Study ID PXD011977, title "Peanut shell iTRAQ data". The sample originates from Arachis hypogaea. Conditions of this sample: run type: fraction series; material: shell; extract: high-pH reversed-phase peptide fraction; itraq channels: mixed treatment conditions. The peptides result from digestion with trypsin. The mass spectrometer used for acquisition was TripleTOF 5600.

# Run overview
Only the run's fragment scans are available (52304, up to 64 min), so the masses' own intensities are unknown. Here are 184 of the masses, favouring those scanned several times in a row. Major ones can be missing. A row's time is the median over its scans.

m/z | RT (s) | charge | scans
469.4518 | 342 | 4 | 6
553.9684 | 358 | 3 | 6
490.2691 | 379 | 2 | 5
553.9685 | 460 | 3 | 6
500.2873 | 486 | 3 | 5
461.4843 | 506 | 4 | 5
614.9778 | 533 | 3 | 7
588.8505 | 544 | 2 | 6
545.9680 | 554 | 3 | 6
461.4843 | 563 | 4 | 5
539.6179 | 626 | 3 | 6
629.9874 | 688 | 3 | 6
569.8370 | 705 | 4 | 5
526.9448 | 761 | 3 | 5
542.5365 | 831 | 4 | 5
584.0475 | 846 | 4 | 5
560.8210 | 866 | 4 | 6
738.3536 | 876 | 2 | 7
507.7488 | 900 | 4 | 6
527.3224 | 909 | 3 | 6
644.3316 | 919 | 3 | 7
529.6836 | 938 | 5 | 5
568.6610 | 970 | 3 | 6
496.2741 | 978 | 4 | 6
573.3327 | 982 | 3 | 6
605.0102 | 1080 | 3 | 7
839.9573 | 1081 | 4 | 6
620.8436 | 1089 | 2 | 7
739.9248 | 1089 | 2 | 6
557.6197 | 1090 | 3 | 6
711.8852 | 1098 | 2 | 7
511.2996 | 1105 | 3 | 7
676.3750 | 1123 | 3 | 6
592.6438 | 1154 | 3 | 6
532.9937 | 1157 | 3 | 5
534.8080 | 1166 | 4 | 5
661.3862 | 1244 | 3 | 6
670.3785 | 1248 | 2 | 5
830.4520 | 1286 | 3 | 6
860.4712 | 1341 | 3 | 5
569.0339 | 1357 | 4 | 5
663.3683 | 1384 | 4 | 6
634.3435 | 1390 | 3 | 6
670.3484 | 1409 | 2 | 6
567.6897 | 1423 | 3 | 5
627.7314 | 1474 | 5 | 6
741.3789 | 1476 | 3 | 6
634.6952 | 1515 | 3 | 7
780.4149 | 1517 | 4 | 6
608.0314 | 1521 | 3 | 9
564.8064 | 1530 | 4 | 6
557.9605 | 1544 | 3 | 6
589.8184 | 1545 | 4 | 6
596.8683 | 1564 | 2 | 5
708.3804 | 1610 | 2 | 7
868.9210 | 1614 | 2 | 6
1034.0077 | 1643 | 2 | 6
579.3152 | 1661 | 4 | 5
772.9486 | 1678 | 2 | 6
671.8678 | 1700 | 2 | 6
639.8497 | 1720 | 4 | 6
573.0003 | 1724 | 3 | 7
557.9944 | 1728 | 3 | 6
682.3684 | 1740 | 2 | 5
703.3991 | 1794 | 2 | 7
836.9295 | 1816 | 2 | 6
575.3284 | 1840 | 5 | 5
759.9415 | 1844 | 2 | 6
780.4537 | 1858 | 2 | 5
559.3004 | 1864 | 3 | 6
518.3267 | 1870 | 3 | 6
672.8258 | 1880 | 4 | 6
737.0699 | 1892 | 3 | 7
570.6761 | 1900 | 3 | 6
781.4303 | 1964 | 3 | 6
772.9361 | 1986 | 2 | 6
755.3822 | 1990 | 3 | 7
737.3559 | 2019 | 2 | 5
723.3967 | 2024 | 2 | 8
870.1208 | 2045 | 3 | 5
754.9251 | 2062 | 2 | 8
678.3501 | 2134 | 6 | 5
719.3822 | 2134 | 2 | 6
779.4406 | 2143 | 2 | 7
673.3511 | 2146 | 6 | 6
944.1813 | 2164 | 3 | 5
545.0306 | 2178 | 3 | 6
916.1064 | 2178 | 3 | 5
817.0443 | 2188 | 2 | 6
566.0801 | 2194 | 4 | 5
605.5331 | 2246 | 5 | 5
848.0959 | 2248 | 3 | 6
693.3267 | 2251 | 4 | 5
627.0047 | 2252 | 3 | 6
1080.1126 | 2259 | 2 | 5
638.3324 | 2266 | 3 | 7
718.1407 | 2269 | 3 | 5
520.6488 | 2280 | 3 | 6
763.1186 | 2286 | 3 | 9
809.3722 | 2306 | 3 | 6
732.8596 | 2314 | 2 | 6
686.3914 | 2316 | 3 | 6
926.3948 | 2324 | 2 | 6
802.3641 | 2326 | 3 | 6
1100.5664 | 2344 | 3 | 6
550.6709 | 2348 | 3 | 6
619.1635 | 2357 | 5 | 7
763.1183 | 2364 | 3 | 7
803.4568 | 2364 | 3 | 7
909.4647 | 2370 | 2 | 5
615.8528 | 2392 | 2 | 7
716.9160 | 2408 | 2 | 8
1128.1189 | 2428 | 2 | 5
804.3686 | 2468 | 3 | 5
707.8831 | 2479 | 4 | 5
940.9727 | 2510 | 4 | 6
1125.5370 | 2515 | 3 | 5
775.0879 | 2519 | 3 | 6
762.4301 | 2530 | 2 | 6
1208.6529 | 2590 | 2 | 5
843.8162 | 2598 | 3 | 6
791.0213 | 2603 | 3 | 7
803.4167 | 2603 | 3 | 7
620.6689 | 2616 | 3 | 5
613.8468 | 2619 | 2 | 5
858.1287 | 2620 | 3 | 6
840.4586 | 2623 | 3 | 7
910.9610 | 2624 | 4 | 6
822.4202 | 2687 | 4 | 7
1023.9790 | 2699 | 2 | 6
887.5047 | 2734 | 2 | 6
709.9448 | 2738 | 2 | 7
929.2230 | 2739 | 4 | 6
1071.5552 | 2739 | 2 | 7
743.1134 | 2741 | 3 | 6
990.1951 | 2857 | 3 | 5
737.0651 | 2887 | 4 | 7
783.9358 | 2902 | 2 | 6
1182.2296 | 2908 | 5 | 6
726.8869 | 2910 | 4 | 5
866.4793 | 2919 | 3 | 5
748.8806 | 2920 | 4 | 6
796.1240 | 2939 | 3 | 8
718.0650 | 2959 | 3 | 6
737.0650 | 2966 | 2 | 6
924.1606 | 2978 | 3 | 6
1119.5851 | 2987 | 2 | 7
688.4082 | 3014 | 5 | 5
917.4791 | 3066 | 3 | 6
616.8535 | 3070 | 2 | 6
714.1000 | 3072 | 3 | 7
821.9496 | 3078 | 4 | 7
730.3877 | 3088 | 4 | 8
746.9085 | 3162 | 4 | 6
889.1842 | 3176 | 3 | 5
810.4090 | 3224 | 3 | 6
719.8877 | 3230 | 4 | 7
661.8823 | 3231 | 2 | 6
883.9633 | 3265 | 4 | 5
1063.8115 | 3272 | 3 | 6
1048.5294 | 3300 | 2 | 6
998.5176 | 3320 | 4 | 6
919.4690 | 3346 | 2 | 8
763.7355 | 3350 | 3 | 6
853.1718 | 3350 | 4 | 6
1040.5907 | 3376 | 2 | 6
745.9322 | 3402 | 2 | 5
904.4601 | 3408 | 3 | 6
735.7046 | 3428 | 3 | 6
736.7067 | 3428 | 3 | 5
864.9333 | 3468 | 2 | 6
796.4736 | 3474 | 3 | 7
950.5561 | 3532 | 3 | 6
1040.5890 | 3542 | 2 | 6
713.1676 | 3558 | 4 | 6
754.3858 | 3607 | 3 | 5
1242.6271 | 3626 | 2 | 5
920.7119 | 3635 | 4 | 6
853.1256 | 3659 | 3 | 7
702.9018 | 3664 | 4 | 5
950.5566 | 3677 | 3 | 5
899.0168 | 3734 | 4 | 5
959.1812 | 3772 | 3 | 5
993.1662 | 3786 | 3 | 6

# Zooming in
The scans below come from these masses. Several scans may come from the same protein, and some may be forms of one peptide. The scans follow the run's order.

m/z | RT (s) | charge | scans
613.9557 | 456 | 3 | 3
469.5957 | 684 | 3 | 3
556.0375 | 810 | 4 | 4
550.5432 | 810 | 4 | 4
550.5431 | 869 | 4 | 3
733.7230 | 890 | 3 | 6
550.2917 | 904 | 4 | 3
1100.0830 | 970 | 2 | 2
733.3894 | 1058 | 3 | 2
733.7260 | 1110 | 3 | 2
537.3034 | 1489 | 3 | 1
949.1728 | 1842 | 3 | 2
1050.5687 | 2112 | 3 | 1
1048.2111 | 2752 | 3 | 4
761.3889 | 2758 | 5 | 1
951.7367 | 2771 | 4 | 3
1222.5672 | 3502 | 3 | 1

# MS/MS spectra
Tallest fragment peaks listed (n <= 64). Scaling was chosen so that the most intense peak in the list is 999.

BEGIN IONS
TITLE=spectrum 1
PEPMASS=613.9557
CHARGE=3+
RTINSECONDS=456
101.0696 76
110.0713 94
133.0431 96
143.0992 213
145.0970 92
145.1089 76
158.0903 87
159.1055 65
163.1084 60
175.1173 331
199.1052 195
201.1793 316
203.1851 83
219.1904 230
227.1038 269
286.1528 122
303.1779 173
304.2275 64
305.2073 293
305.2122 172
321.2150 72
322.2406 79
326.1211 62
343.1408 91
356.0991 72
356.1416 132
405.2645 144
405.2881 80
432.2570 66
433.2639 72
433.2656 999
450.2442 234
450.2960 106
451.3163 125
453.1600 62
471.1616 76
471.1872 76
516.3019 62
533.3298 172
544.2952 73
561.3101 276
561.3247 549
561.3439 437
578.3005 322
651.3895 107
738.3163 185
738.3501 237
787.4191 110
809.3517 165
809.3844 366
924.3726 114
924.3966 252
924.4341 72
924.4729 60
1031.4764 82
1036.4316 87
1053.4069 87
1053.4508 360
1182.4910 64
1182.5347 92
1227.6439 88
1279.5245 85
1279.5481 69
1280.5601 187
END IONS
Possible identities:
* [iTRAQ8plex]-QQPEEN[Deamidated]AC[Carbamidomethyl]QFQR - 0.98
Source protein: Cupin type-1 domain-containing protein (Ahy_B06g081740, A0A444YLX0)
Fragment ions:
* 101.0696 = immonium Q
* 133.0431 = immonium C(cam)
* 158.0903 = y1-17
* 175.1173 = y1
* 199.1052 = PE-28 internal
* 227.1038 = PE internal
* 286.1528 = y2-17
* 303.1779 = y2
* 305.2122 = whole tag
* 356.1416 = PEE internal
* 433.2656 = b1
* 450.2442 = y3
* 533.3298 = a2
* 544.2952 = b2-17
* 561.3247 = b2
* 578.3005 = y4
* 787.4191 = b4
* 809.3844 = y6
* 924.3966 = y7
* 1031.4764 = b6
* 1036.4316 = y8-17
* 1053.4508 = y8
* 1182.4910 = y9
* 1279.5481 = y10

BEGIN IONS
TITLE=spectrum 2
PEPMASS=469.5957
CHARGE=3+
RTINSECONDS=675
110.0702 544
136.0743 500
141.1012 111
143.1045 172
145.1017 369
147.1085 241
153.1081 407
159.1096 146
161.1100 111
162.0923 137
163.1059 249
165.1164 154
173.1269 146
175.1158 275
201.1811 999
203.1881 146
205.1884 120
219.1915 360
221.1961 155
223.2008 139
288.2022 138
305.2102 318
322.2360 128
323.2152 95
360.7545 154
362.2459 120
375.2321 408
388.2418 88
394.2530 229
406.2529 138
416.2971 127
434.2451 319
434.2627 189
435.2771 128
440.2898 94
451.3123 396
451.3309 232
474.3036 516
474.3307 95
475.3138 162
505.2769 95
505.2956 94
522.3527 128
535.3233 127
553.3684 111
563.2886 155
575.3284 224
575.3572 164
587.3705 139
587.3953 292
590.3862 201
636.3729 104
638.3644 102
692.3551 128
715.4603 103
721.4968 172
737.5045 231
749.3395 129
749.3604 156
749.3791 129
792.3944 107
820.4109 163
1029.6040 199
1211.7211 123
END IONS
Possible identities:
* [iTRAQ8plex]-EEEGAIVTVR - 0.99
Source protein: a variant or close relative of Cupin type-1 domain-containing protein (Ahy_B06g081740, A0A444YLX0)
Fragment ions:
* 175.1158 = y1
* 305.2102 = whole tag
* 375.2321 = y3
* 406.2529 = a1
* 434.2627 = b1
* 474.3036 = y4
* 563.2886 = b2
* 587.3953 = y5
* 715.4603 = y7
* 749.3604 = b4
* 820.4109 = b5

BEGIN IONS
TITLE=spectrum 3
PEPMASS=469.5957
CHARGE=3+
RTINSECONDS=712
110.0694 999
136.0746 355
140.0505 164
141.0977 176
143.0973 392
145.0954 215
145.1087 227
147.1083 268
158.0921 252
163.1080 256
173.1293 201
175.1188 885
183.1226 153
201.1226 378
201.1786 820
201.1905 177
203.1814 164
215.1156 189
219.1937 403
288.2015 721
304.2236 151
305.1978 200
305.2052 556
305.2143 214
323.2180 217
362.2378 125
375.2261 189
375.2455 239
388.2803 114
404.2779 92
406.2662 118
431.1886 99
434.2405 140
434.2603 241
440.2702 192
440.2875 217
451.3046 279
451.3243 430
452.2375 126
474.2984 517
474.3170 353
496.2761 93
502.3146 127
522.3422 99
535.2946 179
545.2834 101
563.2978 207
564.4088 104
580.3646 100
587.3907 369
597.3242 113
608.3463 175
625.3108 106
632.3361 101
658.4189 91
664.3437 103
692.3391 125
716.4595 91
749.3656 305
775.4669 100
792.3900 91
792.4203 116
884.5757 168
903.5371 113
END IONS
Same precursor as scan 2. Shared peaks include scan 2's b1, b2, b4, y1, y4 and y5.
Possible identities:
* [iTRAQ8plex]-EEEGAIVTVR - 0.99
Source protein: a variant or close relative of Cupin type-1 domain-containing protein (Ahy_B06g081740, A0A444YLX0)
Fragment ions:
* 158.0921 = y1-17
* 175.1188 = y1
* 305.2143 = whole tag
* 406.2662 = a1
* 434.2603 = b1
* 474.2984 = y4
* 535.2946 = a2
* 545.2834 = b2-18
* 563.2978 = b2
* 587.3907 = y5
* 658.4189 = y6
* 664.3437 = a3
* 692.3391 = b3
* 749.3656 = b4

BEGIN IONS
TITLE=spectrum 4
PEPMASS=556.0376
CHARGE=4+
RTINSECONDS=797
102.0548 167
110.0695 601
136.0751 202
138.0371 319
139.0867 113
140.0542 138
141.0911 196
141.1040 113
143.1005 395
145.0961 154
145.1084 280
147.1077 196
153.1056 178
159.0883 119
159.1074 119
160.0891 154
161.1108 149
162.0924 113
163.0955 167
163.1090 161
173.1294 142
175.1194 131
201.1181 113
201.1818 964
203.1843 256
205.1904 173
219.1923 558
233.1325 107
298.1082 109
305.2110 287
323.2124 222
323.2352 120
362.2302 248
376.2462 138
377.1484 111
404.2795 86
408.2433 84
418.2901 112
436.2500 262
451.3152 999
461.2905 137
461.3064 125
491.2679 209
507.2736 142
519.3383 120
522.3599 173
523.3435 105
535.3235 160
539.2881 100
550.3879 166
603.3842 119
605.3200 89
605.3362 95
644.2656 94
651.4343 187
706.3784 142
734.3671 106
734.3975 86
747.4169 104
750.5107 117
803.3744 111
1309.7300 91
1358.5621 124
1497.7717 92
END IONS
Possible identities:
* [iTRAQ8plex]-GENESEEEGAIVTVK[iTRAQ8plex] with a sodium ion in place of a proton (+21.982 Da); the site is not settled - 0.90
Source protein: a variant or close relative of Cupin type-1 domain-containing protein (Ahy_B06g081740, A0A444YLX0)
Fragment ions:
* 102.0548 = immonium E
* 305.2110 = whole tag
* 362.2302 = b1
* 451.3152 = y1
* 491.2679 = b2
* 550.3879 = y2
* 605.3200 = b3
* 651.4343 = y3
* 734.3671 = b4
* 750.5107 = y4
* 803.3744 = b5-18
* 1358.5621 = b10

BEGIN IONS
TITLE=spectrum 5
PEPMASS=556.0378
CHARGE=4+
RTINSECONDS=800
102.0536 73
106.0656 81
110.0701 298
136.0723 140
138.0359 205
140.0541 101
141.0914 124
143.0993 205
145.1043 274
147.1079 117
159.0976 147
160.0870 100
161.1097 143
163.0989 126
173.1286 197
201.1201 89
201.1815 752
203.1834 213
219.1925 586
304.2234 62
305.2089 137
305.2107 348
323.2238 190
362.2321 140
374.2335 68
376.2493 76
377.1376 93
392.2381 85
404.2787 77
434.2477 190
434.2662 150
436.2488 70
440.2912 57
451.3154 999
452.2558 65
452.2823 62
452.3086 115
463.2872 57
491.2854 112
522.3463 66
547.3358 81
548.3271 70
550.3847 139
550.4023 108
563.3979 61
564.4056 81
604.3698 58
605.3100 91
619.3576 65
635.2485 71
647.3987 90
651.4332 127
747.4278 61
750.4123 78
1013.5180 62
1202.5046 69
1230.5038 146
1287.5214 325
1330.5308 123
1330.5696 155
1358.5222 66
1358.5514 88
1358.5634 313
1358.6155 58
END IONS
The same precursor as scan 4 and at about the same time. A modification may sit on another residue here, which would move the fragments between the two sites. Recurring here: scan 4's b1, b3, b10, y1, y2 and y3.
Possible identities:
* [iTRAQ8plex]-GENESEEEGAIVTVK[iTRAQ8plex] and a sodium ion in place of a proton (+21.982 Da), position not fixed by the fragments - 0.90
Source protein: a variant or close relative of Cupin type-1 domain-containing protein (Ahy_B06g081740, A0A444YLX0)
Fragment ions:
* 102.0536 = immonium E
* 305.2107 = whole tag
* 362.2321 = b1
* 451.3154 = y1
* 463.2872 = a2
* 550.3847 = y2
* 605.3100 = b3
* 651.4332 = y3
* 1202.5046 = a8
* 1230.5038 = b8
* 1287.5214 = b9
* 1330.5696 = a10
* 1358.5634 = b10

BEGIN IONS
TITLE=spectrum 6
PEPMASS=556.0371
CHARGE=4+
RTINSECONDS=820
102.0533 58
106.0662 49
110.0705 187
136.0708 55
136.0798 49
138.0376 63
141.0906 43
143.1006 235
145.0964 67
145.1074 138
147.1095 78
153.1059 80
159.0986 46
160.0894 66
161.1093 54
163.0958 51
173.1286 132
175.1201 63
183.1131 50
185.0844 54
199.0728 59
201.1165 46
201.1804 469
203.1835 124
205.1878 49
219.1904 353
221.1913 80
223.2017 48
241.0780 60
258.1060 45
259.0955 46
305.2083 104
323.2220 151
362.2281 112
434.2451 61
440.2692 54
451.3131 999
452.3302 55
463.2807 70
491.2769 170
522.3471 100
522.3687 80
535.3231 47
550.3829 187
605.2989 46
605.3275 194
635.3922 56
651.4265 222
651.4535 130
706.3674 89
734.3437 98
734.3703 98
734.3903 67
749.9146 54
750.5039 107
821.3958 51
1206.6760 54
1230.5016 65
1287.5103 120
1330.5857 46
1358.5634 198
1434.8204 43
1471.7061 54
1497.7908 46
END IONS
Same precursor as scan 4 and at about the same time. A modification may sit on another residue here, which would move the fragments between the two sites. Recurring here: scan 4's b2, b3, b4, b10, y1, y2, y3 and y4.
Possible identities:
* [iTRAQ8plex]-GENESEEEGAIVTVK[iTRAQ8plex], carrying a sodium ion in place of a proton (+21.982 Da) at an undetermined site - 0.90
Source protein: a variant or close relative of Cupin type-1 domain-containing protein (Ahy_B06g081740, A0A444YLX0)
Fragment ions:
* 362.2281 = b1
* 451.3131 = y1
* 463.2807 = a2
* 491.2769 = b2
* 550.3829 = y2
* 605.3275 = b3
* 651.4265 = y3
* 706.3674 = a4
* 734.3703 = b4
* 750.5039 = y4
* 821.3958 = b5
* 1230.5016 = b8
* 1287.5103 = b9
* 1358.5634 = b10

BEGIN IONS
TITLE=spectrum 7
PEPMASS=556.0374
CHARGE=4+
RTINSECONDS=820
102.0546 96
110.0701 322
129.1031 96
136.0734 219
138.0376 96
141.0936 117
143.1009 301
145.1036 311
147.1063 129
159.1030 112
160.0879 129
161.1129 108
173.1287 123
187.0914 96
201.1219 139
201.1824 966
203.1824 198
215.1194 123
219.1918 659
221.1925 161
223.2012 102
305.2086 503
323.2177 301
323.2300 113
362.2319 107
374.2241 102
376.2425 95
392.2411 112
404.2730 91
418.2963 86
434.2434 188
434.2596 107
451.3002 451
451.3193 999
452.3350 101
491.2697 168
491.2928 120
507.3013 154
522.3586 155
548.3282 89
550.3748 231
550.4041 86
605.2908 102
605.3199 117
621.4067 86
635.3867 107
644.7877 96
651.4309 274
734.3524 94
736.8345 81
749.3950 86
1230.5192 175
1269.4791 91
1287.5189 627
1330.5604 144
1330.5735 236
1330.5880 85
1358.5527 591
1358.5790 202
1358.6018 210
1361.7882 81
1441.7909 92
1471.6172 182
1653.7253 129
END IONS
Same precursor as scan 4 and at about the same time. A modification may sit on another residue here, which would move the fragments between the two sites. Shared peaks include that scan's b1, b2, b3, b4, b10, y1, y2 and y3.
Possible identities:
* [iTRAQ8plex]-GENESEEEGAIVTVK[iTRAQ8plex] with a sodium ion in place of a proton (+21.982 Da) (unlocalised) - 0.90
Source protein: a variant or close relative of Cupin type-1 domain-containing protein (Ahy_B06g081740, A0A444YLX0)
Fragment ions:
* 102.0546 = immonium E
* 305.2086 = whole tag
* 362.2319 = b1
* 451.3193 = y1
* 491.2697 = b2
* 550.3748 = y2
* 605.3199 = b3
* 651.4309 = y3
* 734.3524 = b4
* 1230.5192 = b8
* 1287.5189 = b9
* 1330.5604 = a10
* 1358.5527 = b10
* 1471.6172 = b11
* 1653.7253 = b13-18

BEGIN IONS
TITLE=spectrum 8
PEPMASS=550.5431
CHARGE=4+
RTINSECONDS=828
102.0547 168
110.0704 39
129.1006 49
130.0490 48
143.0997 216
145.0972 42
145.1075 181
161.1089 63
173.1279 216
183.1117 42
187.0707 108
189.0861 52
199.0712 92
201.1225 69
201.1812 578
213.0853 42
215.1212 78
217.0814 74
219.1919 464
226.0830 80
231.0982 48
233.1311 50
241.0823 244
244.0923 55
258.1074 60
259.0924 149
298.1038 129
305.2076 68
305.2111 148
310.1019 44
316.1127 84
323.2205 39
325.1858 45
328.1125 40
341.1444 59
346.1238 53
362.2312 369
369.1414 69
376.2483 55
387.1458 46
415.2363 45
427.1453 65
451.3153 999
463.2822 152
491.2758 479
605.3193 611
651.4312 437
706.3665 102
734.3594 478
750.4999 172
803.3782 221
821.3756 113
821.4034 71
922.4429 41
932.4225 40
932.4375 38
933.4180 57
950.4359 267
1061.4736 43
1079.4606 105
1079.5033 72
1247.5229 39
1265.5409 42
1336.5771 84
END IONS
Compared with scan 6, this peptide measures about 21.98 Da lighter. Shared peaks include scan 6's b1, b2, b3, b4, y1, y3 and y4. Shifted by that mass: scan 6's b9 to 1265.5409, b10 to 1336.5771.
Possible identities:
* [iTRAQ8plex]-GENESEEEGAIVTVK[iTRAQ8plex] - 0.99
Source protein: a variant or close relative of Cupin type-1 domain-containing protein (Ahy_B06g081740, A0A444YLX0)
Fragment ions:
* 102.0547 = immonium E
* 173.1279 = VT-28 internal
* 183.1117 = VT-18 internal
* 187.0707 = EG internal
* 189.0861 = ES-28 internal
* 199.0712 = ES-18 internal
* 201.1225 = VT internal
* 217.0814 = ES internal
* 226.0830 = EN-18 internal
* 231.0982 = EE-28 internal
* 241.0823 = EE-18 internal
* 244.0923 = EN internal
* 258.1074 = EGA internal
* 259.0924 = EE internal
* 298.1038 = EEG-18 internal
* 305.2111 = whole tag
* 316.1127 = EEG internal
* 328.1125 = ESE-18 internal
* 346.1238 = ESE internal
* 362.2312 = b1
* 451.3153 = y1
* 463.2822 = a2
* 491.2758 = b2
* 605.3193 = b3
* 651.4312 = y3
* 706.3665 = a4
* 734.3594 = b4
* 750.4999 = y4
* 803.3782 = b5-18
* 922.4429 = a6
* 932.4225 = b6-18
* 933.4180 = b6-17
* 950.4359 = b6
* 1061.4736 = b7-18
* 1247.5229 = b9-18
* 1265.5409 = b9
* 1336.5771 = b10

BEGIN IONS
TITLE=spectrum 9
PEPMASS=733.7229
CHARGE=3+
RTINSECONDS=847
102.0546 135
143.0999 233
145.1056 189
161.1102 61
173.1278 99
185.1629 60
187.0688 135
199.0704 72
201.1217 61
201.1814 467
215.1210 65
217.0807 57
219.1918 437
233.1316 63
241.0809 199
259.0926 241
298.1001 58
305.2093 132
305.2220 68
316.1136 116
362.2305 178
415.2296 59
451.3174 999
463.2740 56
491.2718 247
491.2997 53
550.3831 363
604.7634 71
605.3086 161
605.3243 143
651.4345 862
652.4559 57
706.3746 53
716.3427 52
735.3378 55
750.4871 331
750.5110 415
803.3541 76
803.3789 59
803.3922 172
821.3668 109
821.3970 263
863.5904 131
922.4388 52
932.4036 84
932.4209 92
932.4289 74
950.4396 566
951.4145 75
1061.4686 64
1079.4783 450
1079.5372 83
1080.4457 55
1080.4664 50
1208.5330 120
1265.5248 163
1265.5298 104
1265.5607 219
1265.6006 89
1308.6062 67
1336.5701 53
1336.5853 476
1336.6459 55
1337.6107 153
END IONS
The same neutral mass as scan 8, at another charge and at about the same time. The peaks in common include scan 8's b2, b3, b6, b9, b10, y1, y3 and y4.
Possible identities:
* [iTRAQ8plex]-GENESEEEGAIVTVK[iTRAQ8plex] - 0.99
Source protein: a variant or close relative of Cupin type-1 domain-containing protein (Ahy_B06g081740, A0A444YLX0)
Fragment ions:
* 102.0546 = immonium E
* 173.1278 = VT-28 internal
* 199.0704 = ES-18 internal
* 201.1217 = VT internal
* 217.0807 = ES internal
* 241.0809 = EE-18 internal
* 259.0926 = EE internal
* 316.1136 = EEG internal
* 362.2305 = b1
* 451.3174 = y1
* 463.2740 = a2
* 491.2718 = b2
* 550.3831 = y2
* 605.3243 = b3
* 651.4345 = y3
* 716.3427 = b4-18
* 750.5110 = y4
* 803.3789 = b5-18
* 821.3970 = b5
* 863.5904 = y5
* 922.4388 = a6
* 932.4289 = b6-18
* 950.4396 = b6
* 1061.4686 = b7-18
* 1079.4783 = b7
* 1208.5330 = b8
* 1265.5298 = b9
* 1336.5853 = b10

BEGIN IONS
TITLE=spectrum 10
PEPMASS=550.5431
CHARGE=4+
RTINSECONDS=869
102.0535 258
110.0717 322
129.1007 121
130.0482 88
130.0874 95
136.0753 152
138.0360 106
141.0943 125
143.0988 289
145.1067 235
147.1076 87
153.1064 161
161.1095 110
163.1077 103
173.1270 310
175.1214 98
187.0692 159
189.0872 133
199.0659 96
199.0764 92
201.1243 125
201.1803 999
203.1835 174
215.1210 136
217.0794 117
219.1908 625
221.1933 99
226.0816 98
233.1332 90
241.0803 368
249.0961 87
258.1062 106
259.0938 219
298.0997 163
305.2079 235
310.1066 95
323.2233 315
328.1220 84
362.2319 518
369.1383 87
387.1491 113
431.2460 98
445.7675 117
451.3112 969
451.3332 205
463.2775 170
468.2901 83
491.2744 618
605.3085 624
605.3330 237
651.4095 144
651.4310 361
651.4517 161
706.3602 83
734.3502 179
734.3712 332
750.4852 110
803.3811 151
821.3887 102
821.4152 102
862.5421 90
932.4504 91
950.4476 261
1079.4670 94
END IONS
The same precursor as scan 8. Shared peaks include scan 8's b1, b2, b3, b4, b6, y1, y3 and y4.
Possible identities:
* [iTRAQ8plex]-GENESEEEGAIVTVK[iTRAQ8plex] - 0.99
Source protein: a variant or close relative of Cupin type-1 domain-containing protein (Ahy_B06g081740, A0A444YLX0)
Fragment ions:
* 102.0535 = immonium E
* 258.1062 = EGA internal
* 362.2319 = b1
* 387.1491 = EEGA internal
* 451.3112 = y1
* 463.2775 = a2
* 491.2744 = b2
* 605.3085 = b3
* 651.4310 = y3
* 706.3602 = a4
* 734.3712 = b4
* 750.4852 = y4
* 803.3811 = b5-18
* 821.3887 = b5
* 950.4476 = b6
* 1079.4670 = b7

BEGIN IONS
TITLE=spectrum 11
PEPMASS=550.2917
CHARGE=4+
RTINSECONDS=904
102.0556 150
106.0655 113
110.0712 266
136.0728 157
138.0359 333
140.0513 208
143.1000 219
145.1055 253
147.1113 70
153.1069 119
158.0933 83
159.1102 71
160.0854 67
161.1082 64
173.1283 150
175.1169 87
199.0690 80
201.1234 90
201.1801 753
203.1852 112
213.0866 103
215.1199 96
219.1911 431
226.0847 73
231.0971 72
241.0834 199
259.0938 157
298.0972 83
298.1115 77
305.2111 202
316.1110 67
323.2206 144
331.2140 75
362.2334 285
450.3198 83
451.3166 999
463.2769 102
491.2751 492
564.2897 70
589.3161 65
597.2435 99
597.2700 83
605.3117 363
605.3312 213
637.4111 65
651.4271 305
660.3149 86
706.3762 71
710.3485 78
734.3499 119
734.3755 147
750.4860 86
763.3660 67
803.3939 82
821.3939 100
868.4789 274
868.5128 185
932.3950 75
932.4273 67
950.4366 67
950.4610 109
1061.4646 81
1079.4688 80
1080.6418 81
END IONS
Possible identities:
* [iTRAQ8plex]-GENESEEQGAIVTVK[iTRAQ8plex] - 0.90
Source protein: a variant or close relative of Cupin type-1 domain-containing protein (Ahy_B06g081740, A0A444YLX0)
Fragment ions:
* 102.0556 = immonium E
* 305.2111 = whole tag
* 362.2334 = b1
* 451.3166 = y1
* 463.2769 = a2
* 491.2751 = b2
* 605.3117 = b3
* 651.4271 = y3
* 734.3499 = b4
* 803.3939 = b5-18
* 821.3939 = b5
* 932.4273 = b6-18
* 950.4366 = b6
* 1061.4646 = b7-18
* 1079.4688 = b7

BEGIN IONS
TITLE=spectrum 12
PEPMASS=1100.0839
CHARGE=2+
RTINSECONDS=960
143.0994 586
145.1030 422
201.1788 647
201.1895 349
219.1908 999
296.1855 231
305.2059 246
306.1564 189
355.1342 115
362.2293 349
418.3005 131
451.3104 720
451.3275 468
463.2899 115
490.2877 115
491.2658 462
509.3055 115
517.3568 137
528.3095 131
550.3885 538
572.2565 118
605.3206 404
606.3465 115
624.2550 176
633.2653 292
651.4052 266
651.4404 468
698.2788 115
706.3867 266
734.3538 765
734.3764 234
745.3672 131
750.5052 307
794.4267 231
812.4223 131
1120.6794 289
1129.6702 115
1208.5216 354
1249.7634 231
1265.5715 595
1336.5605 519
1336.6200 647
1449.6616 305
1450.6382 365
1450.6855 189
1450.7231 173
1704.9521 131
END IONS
The same neutral mass as scan 9, in a different charge state, but 2 min later. Shared peaks include that scan's b1, b3, b8, b10, y1, y2, y3 and y4.
Possible identities:
* [iTRAQ8plex]-GENESEEEGAIVTVK[iTRAQ8plex] - 0.99
Source protein: a variant or close relative of Cupin type-1 domain-containing protein (Ahy_B06g081740, A0A444YLX0)
Fragment ions:
* 362.2293 = b1
* 451.3104 = y1
* 463.2899 = a2
* 550.3885 = y2
* 605.3206 = b3
* 651.4404 = y3
* 734.3538 = b4
* 750.5052 = y4
* 1120.6794 = y8
* 1208.5216 = b8
* 1336.5605 = b10
* 1449.6616 = b11

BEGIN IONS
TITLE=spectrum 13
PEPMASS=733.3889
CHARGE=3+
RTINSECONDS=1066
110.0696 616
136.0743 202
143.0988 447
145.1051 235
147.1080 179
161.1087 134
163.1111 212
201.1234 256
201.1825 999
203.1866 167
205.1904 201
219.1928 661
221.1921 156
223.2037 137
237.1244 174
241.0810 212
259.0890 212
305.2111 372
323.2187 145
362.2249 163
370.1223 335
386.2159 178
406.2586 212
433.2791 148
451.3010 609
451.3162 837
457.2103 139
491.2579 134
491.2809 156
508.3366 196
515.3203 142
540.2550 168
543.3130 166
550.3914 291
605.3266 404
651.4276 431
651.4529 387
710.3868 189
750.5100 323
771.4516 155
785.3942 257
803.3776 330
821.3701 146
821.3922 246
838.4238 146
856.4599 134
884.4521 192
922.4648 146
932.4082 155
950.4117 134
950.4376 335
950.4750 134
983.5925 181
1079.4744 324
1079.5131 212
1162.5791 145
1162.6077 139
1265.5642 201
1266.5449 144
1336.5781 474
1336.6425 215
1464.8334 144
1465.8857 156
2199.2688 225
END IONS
The same neutral mass as scan 11, at another charge, but 3 min later. Shared peaks include scan 11's b2, b3, b5, b6, b7, y1 and y3.
Possible identities:
* [iTRAQ8plex]-GENESEEQGAIVTVK[iTRAQ8plex] - 0.99
Source protein: a variant or close relative of Cupin type-1 domain-containing protein (Ahy_B06g081740, A0A444YLX0)
Fragment ions:
* 451.3162 = y1
* 491.2809 = b2
* 550.3914 = y2
* 605.3266 = b3
* 651.4276 = y3
* 750.5100 = y4
* 803.3776 = b5-18
* 821.3922 = b5
* 932.4082 = b6-18
* 950.4376 = b6
* 1079.4744 = b7
* 1464.8334 = y11

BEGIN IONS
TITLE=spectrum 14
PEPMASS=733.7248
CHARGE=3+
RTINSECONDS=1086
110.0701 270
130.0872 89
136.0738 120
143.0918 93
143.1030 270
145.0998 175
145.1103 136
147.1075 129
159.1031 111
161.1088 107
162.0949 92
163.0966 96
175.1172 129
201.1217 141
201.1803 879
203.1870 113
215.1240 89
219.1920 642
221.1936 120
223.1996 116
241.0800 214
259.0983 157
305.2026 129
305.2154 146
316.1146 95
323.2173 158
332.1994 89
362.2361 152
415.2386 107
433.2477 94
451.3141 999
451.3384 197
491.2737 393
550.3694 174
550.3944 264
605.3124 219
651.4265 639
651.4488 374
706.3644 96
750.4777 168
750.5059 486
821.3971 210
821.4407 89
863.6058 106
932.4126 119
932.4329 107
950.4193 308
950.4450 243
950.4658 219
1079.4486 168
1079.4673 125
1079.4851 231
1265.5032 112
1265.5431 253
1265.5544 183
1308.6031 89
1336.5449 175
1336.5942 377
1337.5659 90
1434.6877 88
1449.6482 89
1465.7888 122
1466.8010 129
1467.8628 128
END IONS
Same neutral mass as scan 12, in a different charge state, but 2 min later. The peaks in common include that scan's b1, b3, b11, y1, y2, y3 and y4.
Possible identities:
* [iTRAQ8plex]-GENESEEEGAIVTVK[iTRAQ8plex] - 0.99
Source protein: a variant or close relative of Cupin type-1 domain-containing protein (Ahy_B06g081740, A0A444YLX0)
Fragment ions:
* 305.2154 = whole tag
* 316.1146 = EEG internal
* 362.2361 = b1
* 451.3141 = y1
* 491.2737 = b2
* 550.3944 = y2
* 605.3124 = b3
* 651.4265 = y3
* 750.5059 = y4
* 821.3971 = b5
* 932.4329 = b6-18
* 950.4450 = b6
* 1079.4851 = b7
* 1265.5431 = b9
* 1336.5942 = b10
* 1449.6482 = b11
* 1465.7888 = y11
* 1466.8010 = y11 isotope

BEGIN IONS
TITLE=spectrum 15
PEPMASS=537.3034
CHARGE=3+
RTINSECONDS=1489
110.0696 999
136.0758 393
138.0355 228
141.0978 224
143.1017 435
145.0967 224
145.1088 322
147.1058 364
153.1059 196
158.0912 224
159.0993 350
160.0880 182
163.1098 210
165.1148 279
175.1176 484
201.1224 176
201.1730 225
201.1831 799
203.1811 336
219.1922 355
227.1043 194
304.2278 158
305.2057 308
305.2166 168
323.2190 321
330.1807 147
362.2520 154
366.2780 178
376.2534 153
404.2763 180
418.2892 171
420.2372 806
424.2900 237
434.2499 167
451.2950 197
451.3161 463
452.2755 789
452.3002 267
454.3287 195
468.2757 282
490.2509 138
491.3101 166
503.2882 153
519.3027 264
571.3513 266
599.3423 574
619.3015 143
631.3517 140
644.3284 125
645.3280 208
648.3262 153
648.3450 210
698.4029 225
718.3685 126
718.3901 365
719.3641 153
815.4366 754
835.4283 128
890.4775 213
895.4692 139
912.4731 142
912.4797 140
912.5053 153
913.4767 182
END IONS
Possible identities:
* [iTRAQ8plex]-FFVPPSQQSLR - 0.99
Source protein: a variant or close relative of Cupin type-1 domain-containing protein (Ahy_B06g081740, A0A444YLX0)
Fragment ions:
* 158.0912 = y1-17
* 175.1176 = y1
* 424.2900 = a1
* 452.2755 = b1
* 503.2882 = y4
* 571.3513 = a2
* 599.3423 = b2
* 631.3517 = y5
* 698.4029 = b3
* 718.3901 = y6
* 815.4366 = y7
* 895.4692 = y8-17
* 912.4797 = y8

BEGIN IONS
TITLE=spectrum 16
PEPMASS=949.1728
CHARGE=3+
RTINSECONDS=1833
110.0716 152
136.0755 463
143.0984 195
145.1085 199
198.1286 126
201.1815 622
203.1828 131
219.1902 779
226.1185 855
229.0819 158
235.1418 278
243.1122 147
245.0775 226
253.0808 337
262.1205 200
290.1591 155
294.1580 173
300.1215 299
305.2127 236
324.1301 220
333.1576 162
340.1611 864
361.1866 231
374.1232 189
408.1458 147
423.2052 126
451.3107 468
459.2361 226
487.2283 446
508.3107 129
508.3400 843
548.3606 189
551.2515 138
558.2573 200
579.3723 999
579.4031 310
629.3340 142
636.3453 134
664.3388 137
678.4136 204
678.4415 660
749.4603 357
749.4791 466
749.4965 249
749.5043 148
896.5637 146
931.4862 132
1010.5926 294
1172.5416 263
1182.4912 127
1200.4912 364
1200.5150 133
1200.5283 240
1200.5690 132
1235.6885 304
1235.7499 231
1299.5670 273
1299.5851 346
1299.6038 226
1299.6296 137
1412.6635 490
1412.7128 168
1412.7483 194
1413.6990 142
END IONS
Possible identities:
* VYDEELQEGHVLVVPQNFAVAGK[iTRAQ8plex] - 0.99
Source protein: a variant or close relative of Cupin type-1 domain-containing protein (Ahy_B06g081740, A0A444YLX0)
Fragment ions:
* 110.0716 = immonium H
* 136.0755 = immonium Y
* 235.1418 = a2
* 305.2127 = whole tag
* 324.1301 = EGH internal
* 340.1611 = PQN internal
* 451.3107 = y1
* 487.2283 = PQNF internal
* 508.3400 = y2
* 579.3723 = y3
* 678.4415 = y4
* 749.4791 = y5
* 896.5637 = y6
* 1010.5926 = y7
* 1182.4912 = b10-18
* 1200.5150 = b10
* 1235.6885 = y9
* 1299.5851 = b11
* 1412.6635 = b12

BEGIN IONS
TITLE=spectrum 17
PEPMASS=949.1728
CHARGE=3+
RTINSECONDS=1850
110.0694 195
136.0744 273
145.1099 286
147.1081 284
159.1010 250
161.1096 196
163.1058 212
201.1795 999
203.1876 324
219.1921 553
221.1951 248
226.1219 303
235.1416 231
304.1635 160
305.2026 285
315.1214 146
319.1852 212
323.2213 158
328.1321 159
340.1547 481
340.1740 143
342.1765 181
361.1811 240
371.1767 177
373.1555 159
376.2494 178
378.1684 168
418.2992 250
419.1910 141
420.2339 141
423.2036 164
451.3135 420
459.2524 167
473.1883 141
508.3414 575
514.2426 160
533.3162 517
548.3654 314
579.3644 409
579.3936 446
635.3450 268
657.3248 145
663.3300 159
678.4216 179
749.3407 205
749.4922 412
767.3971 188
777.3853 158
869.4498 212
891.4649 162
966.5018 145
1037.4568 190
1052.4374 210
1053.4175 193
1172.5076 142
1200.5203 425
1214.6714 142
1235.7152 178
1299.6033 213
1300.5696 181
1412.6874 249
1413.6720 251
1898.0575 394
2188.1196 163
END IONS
The same precursor as scan 16 and at about the same time. Recurring here: that scan's b10, b11, b12, y1, y2, y5 and y9.
Possible identities:
* VYDEELQEGHVLVVPQNFAVAGK[iTRAQ8plex] - 0.90
Source protein: a variant or close relative of Cupin type-1 domain-containing protein (Ahy_B06g081740, A0A444YLX0)
Fragment ions:
* 110.0694 = immonium H
* 136.0744 = immonium Y
* 235.1416 = a2
* 378.1684 = b3
* 423.2036 = EGHV internal
* 451.3135 = y1
* 508.3414 = y2
* 749.3407 = b6
* 749.4922 = y5
* 966.5018 = b17-18^2
* 1200.5203 = b10
* 1235.7152 = y9
* 1299.6033 = b11
* 1412.6874 = b12

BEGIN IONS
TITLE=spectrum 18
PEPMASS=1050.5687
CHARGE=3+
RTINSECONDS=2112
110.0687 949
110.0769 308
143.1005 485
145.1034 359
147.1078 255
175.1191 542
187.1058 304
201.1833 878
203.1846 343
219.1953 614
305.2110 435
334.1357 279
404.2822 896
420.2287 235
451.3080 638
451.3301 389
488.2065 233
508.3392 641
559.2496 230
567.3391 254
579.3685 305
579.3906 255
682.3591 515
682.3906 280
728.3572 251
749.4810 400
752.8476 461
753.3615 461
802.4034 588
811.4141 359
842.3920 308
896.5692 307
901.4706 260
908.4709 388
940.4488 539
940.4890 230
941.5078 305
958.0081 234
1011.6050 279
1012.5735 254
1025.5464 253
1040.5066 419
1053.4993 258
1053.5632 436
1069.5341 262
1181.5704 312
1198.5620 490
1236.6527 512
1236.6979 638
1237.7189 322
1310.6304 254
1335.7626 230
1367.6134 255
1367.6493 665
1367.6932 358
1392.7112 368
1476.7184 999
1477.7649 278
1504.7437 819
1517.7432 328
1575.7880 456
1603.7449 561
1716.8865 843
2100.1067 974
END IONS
Compared with scan 16, the neutral mass is about 304.19 Da heavier. Recurring here: scan 16's y2, y3 and y5. Moved by the same mass: scan 16's b12 to 1716.8865.
Possible identities:
* [iTRAQ8plex]-VYDEELQEGHVLVVPQNFAVAGK[iTRAQ8plex] - 0.99
Source protein: a variant or close relative of Cupin type-1 domain-containing protein (Ahy_B06g081740, A0A444YLX0)
Fragment ions:
* 110.0687 = immonium H
* 305.2110 = whole tag
* 404.2822 = b1
* 508.3392 = y2
* 567.3391 = b2
* 579.3685 = y3
* 682.3591 = b3
* 749.4810 = y5
* 802.4034 = b11^2
* 811.4141 = b4
* 908.4709 = b13^2
* 940.4488 = b5
* 958.0081 = b14^2
* 1236.6527 = b19^2
* 1310.6304 = b8
* 1367.6493 = b9
* 1476.7184 = a10
* 1504.7437 = b10
* 1716.8865 = b12

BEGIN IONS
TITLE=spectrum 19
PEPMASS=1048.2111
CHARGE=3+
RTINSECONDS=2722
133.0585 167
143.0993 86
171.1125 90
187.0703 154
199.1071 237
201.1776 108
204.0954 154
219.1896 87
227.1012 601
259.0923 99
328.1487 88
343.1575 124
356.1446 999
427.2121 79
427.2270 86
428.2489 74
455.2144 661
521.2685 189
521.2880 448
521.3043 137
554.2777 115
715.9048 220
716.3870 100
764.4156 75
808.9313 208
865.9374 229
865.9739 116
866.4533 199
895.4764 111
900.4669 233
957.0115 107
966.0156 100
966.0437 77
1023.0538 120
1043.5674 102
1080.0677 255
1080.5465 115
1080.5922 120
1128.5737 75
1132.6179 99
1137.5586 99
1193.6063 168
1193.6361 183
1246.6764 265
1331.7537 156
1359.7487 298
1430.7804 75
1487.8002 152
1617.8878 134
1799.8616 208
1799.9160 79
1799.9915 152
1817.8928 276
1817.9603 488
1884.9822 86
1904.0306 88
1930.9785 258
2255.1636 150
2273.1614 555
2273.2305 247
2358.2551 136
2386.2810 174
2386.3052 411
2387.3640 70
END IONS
Possible identities:
* [iTRAQ8plex]-TDSRPSIANLAGENSIIDNLPEEVVAN - 0.99
Source protein: a variant or close relative of Cupin type-1 domain-containing protein (Ahy_B06g081740, A0A444YLX0)
Fragment ions:
* 133.0585 = y1
* 171.1125 = VA internal
* 187.0703 = y2-17
* 199.1071 = PE-28 internal
* 204.0954 = y2
* 227.1012 = PE internal
* 259.0923 = EE internal
* 343.1575 = IDN internal
* 356.1446 = PEE internal
* 428.2489 = NSII internal
* 455.2144 = PEEV internal
* 521.2880 = b2
* 554.2777 = PEEVV internal
* 715.9048 = b11^2
* 764.4156 = b4
* 808.9313 = b13^2
* 865.9374 = b14^2
* 900.4669 = b15-18^2
* 957.0115 = b16-18^2
* 966.0156 = b16^2
* 1043.5674 = b7-18
* 1080.0677 = b18^2
* 1128.5737 = b19-17^2
* 1132.6179 = b8
* 1193.6361 = b20^2
* 1246.6764 = b9
* 1331.7537 = a10
* 1359.7487 = b10
* 1430.7804 = b11
* 1487.8002 = b12
* 1799.9160 = b15-18
* 1817.9603 = b15
* 1930.9785 = b16
* 2255.1636 = b19-18
* 2273.1614 = b19
* 2358.2551 = a20
* 2386.2810 = b20

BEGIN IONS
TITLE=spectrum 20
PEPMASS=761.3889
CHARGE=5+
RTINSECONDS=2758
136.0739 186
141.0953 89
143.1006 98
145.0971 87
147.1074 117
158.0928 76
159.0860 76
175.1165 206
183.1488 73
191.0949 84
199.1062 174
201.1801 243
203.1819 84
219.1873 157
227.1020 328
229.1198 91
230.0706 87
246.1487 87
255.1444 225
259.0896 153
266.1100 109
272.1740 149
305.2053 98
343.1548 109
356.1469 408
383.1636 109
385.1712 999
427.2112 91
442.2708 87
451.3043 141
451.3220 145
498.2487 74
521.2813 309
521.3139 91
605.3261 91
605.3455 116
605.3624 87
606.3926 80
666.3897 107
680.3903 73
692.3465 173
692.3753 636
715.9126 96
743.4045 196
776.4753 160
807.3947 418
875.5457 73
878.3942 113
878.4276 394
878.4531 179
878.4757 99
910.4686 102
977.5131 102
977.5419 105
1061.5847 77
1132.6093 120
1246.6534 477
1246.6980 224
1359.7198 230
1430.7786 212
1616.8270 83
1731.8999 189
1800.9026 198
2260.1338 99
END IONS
Possible identities:
* [iTRAQ8plex]-TDSRPSIANLAGENSVIDNLPEEVVAN[Deamidated]SYGLPR - 0.90
Source protein: a variant or close relative of Cupin type-1 domain-containing protein (Ahy_B06g081740, A0A444YLX0)
Fragment ions:
* 136.0739 = immonium Y
* 158.0928 = y1-17
* 175.1165 = y1
* 255.1444 = y2-17
* 272.1740 = y2
* 442.2708 = y4
* 521.2813 = b2
* 605.3455 = y5
* 680.3903 = b10^2
* 692.3753 = y6
* 715.9126 = b11^2
* 807.3947 = y7
* 878.4276 = y8
* 977.5131 = y9
* 1061.5847 = b7
* 1132.6093 = b8
* 1246.6534 = b9
* 1359.7198 = b10
* 1430.7786 = b11
* 1616.8270 = b13
* 1800.9026 = b15-17

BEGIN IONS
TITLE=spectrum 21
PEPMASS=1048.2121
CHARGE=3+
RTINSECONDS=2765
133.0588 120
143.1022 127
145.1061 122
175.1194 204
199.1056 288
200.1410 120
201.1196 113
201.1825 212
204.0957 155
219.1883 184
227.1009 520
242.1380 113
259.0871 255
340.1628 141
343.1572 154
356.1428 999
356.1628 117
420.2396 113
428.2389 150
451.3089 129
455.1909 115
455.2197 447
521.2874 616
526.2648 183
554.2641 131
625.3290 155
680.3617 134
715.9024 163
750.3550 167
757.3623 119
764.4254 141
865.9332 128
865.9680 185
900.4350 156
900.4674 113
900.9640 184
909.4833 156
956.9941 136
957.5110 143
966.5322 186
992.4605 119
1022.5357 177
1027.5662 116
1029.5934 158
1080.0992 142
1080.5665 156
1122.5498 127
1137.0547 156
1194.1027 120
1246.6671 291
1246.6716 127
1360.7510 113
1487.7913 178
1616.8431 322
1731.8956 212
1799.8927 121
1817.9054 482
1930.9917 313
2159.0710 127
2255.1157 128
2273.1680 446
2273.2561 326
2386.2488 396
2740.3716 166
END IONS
The same precursor as scan 19. Recurring here: scan 19's b9, b11^2, b12, b16, b19, b20, y1 and y2.
Possible identities:
* [iTRAQ8plex]-TDSRPSIANLAGENSIIDNLPEEVVAN - 0.99
Source protein: a variant or close relative of Cupin type-1 domain-containing protein (Ahy_B06g081740, A0A444YLX0)
Fragment ions:
* 133.0588 = y1
* 204.0957 = y2
* 343.1572 = IDN internal
* 356.1428 = PEE internal
* 521.2874 = b2
* 715.9024 = b11^2
* 757.3623 = y7
* 764.4254 = b4
* 865.9680 = b14^2
* 900.4674 = b15-18^2
* 900.9640 = b15-17^2
* 909.4833 = b15^2
* 956.9941 = b16-18^2
* 957.5110 = b16-17^2
* 1022.5357 = b17^2
* 1246.6671 = b9
* 1487.7913 = b12
* 1616.8431 = b13
* 1799.8927 = b15-18
* 1817.9054 = b15
* 1930.9917 = b16
* 2255.1157 = b19-18
* 2273.1680 = b19
* 2386.2488 = b20

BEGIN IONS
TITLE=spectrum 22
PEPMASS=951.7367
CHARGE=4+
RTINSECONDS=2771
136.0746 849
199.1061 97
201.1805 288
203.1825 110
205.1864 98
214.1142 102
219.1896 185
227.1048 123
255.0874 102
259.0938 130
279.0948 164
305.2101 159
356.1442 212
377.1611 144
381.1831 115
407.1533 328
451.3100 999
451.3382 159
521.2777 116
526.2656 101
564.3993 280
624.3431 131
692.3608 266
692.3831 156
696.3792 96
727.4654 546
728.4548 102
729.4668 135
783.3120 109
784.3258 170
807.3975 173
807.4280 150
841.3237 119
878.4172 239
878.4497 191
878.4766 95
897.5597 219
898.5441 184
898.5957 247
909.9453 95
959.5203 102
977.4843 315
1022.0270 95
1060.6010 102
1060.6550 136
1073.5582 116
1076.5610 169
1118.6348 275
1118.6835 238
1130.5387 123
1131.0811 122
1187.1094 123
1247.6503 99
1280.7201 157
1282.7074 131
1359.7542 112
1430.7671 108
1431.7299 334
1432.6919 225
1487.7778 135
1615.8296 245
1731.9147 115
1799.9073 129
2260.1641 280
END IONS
Possible identities:
* [iTRAQ8plex]-TDSRPSIAN[Deamidated]LAGENSVIDNLPEEVVAN[Deamidated]SYGLPR - 0.45
* [iTRAQ8plex]-TDSRPSIANLAGEN[Deamidated]SVIDNLPEEVVAN[Deamidated]SYGLPR - 0.35
Source protein: a variant or close relative of Cupin type-1 domain-containing protein (Ahy_B06g081740, A0A444YLX0), if the peptide is right
Fragment ions for the first candidate:
* 136.0746 = immonium Y
* 356.1442 = PEE internal
* 521.2777 = b2
* 692.3831 = y6
* 807.3975 = y7
* 878.4172 = y16-18^2
* 878.4497 = y8
* 909.9453 = b15^2
* 1073.5582 = b18^2
* 1076.5610 = y10
* 1187.1094 = b20^2
* 1247.6503 = b9
* 1431.7299 = y13
* 1731.9147 = b14
* 2260.1641 = b19

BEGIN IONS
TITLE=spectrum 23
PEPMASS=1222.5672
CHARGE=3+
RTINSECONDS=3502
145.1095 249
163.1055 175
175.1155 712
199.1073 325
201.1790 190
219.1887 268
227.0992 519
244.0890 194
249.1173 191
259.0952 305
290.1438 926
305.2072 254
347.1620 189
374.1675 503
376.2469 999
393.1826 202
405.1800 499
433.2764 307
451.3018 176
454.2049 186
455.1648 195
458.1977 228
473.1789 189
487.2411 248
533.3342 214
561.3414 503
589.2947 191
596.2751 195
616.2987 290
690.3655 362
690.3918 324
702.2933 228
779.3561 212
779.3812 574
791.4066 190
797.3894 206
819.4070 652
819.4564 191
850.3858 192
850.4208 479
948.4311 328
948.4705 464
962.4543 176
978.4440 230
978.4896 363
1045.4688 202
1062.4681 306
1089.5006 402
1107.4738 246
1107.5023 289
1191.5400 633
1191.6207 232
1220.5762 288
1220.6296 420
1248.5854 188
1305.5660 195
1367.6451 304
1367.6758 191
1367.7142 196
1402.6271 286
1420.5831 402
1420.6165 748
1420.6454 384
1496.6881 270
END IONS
Possible identities:
* [iTRAQ8plex]-AGQEEENEGGNIFSGFTPEFLEQAFQVDDR as its M+1 isotope - 0.70
* [iTRAQ8plex]-AGQEEEDEGGNIFSGFTPEFLEQAFQVDDR - 0.15
Source protein: a variant or close relative of Cupin type-1 domain-containing protein (Ahy_B06g081740, A0A444YLX0), if the peptide is right
Fragment ions for the first candidate:
* 175.1155 = y1
* 199.1073 = TP internal
* 227.0992 = PE internal
* 244.0890 = EN internal
* 290.1438 = y2
* 374.1675 = PEF internal
* 376.2469 = b1
* 405.1800 = y3
* 433.2764 = b2
* 533.3342 = a3
* 690.3655 = b4
* 779.3561 = y6
* 797.3894 = y13^2
* 819.4070 = b5
* 850.4208 = y7
* 948.4705 = b6
* 978.4440 = y8
* 1045.4688 = b7-17
* 1089.5006 = y9-18
* 1107.5023 = y9
* 1191.5400 = b8
* 1220.5762 = y10
* 1248.5854 = b9
* 1305.5660 = b10
* 1367.6451 = y11
* 1402.6271 = b11-17
* 1496.6881 = y12

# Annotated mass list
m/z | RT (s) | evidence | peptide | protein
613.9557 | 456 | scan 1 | [iTRAQ8plex]-QQPEEN[Deamidated]AC[Carbamidomethyl]QFQR | Cupin type-1 domain-containing protein (A0A444YLX0)
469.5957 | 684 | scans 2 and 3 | [iTRAQ8plex]-EEEGAIVTVR | a variant or close relative of Cupin type-1 domain-containing protein (A0A444YLX0)
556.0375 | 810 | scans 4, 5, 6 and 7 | [iTRAQ8plex]-GENESEEEGAIVTVK[iTRAQ8plex] with a sodium ion in place of a proton (+21.982 Da); the site is not settled | a variant or close relative of Cupin type-1 domain-containing protein (A0A444YLX0)
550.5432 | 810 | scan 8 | [iTRAQ8plex]-GENESEEEGAIVTVK[iTRAQ8plex] | a variant or close relative of Cupin type-1 domain-containing protein (A0A444YLX0)
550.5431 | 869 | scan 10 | [iTRAQ8plex]-GENESEEEGAIVTVK[iTRAQ8plex] | a variant or close relative of Cupin type-1 domain-containing protein (A0A444YLX0)
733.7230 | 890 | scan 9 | [iTRAQ8plex]-GENESEEEGAIVTVK[iTRAQ8plex] | a variant or close relative of Cupin type-1 domain-containing protein (A0A444YLX0)
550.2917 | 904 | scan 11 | [iTRAQ8plex]-GENESEEQGAIVTVK[iTRAQ8plex] | a variant or close relative of Cupin type-1 domain-containing protein (A0A444YLX0)
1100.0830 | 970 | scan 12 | [iTRAQ8plex]-GENESEEEGAIVTVK[iTRAQ8plex] | a variant or close relative of Cupin type-1 domain-containing protein (A0A444YLX0)
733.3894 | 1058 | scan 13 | [iTRAQ8plex]-GENESEEQGAIVTVK[iTRAQ8plex] | a variant or close relative of Cupin type-1 domain-containing protein (A0A444YLX0)
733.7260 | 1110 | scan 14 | [iTRAQ8plex]-GENESEEEGAIVTVK[iTRAQ8plex] | a variant or close relative of Cupin type-1 domain-containing protein (A0A444YLX0)
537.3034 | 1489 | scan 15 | [iTRAQ8plex]-FFVPPSQQSLR | a variant or close relative of Cupin type-1 domain-containing protein (A0A444YLX0)
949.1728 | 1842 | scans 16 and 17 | VYDEELQEGHVLVVPQNFAVAGK[iTRAQ8plex] | a variant or close relative of Cupin type-1 domain-containing protein (A0A444YLX0)
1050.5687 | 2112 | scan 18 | [iTRAQ8plex]-VYDEELQEGHVLVVPQNFAVAGK[iTRAQ8plex] | a variant or close relative of Cupin type-1 domain-containing protein (A0A444YLX0)
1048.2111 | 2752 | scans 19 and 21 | [iTRAQ8plex]-TDSRPSIANLAGENSIIDNLPEEVVAN | a variant or close relative of Cupin type-1 domain-containing protein (A0A444YLX0)
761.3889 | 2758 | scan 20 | [iTRAQ8plex]-TDSRPSIANLAGENSVIDNLPEEVVAN[Deamidated]SYGLPR | a variant or close relative of Cupin type-1 domain-containing protein (A0A444YLX0)
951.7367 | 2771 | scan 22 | [iTRAQ8plex]-TDSRPSIAN[Deamidated]LAGENSVIDNLPEEVVAN[Deamidated]SYGLPR (only a guess) | a variant or close relative of Cupin type-1 domain-containing protein (A0A444YLX0), if the peptide is right
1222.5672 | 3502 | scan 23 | [iTRAQ8plex]-AGQEEENEGGNIFSGFTPEFLEQAFQVDDR as its M+1 isotope (uncertain) | a variant or close relative of Cupin type-1 domain-containing protein (A0A444YLX0), if the peptide is right

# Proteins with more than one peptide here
- Scans 1, 2, 3, 4, 5, 6, 7, 8, 9, 10, 11, 12, 13, 14, 15, 16, 17, 18, 19, 20 and 21: 8 peptides of Cupin type-1 domain-containing protein (Ahy_B06g081740, A0A444YLX0) or of its close relatives. Scans 22 and 23 may belong here too.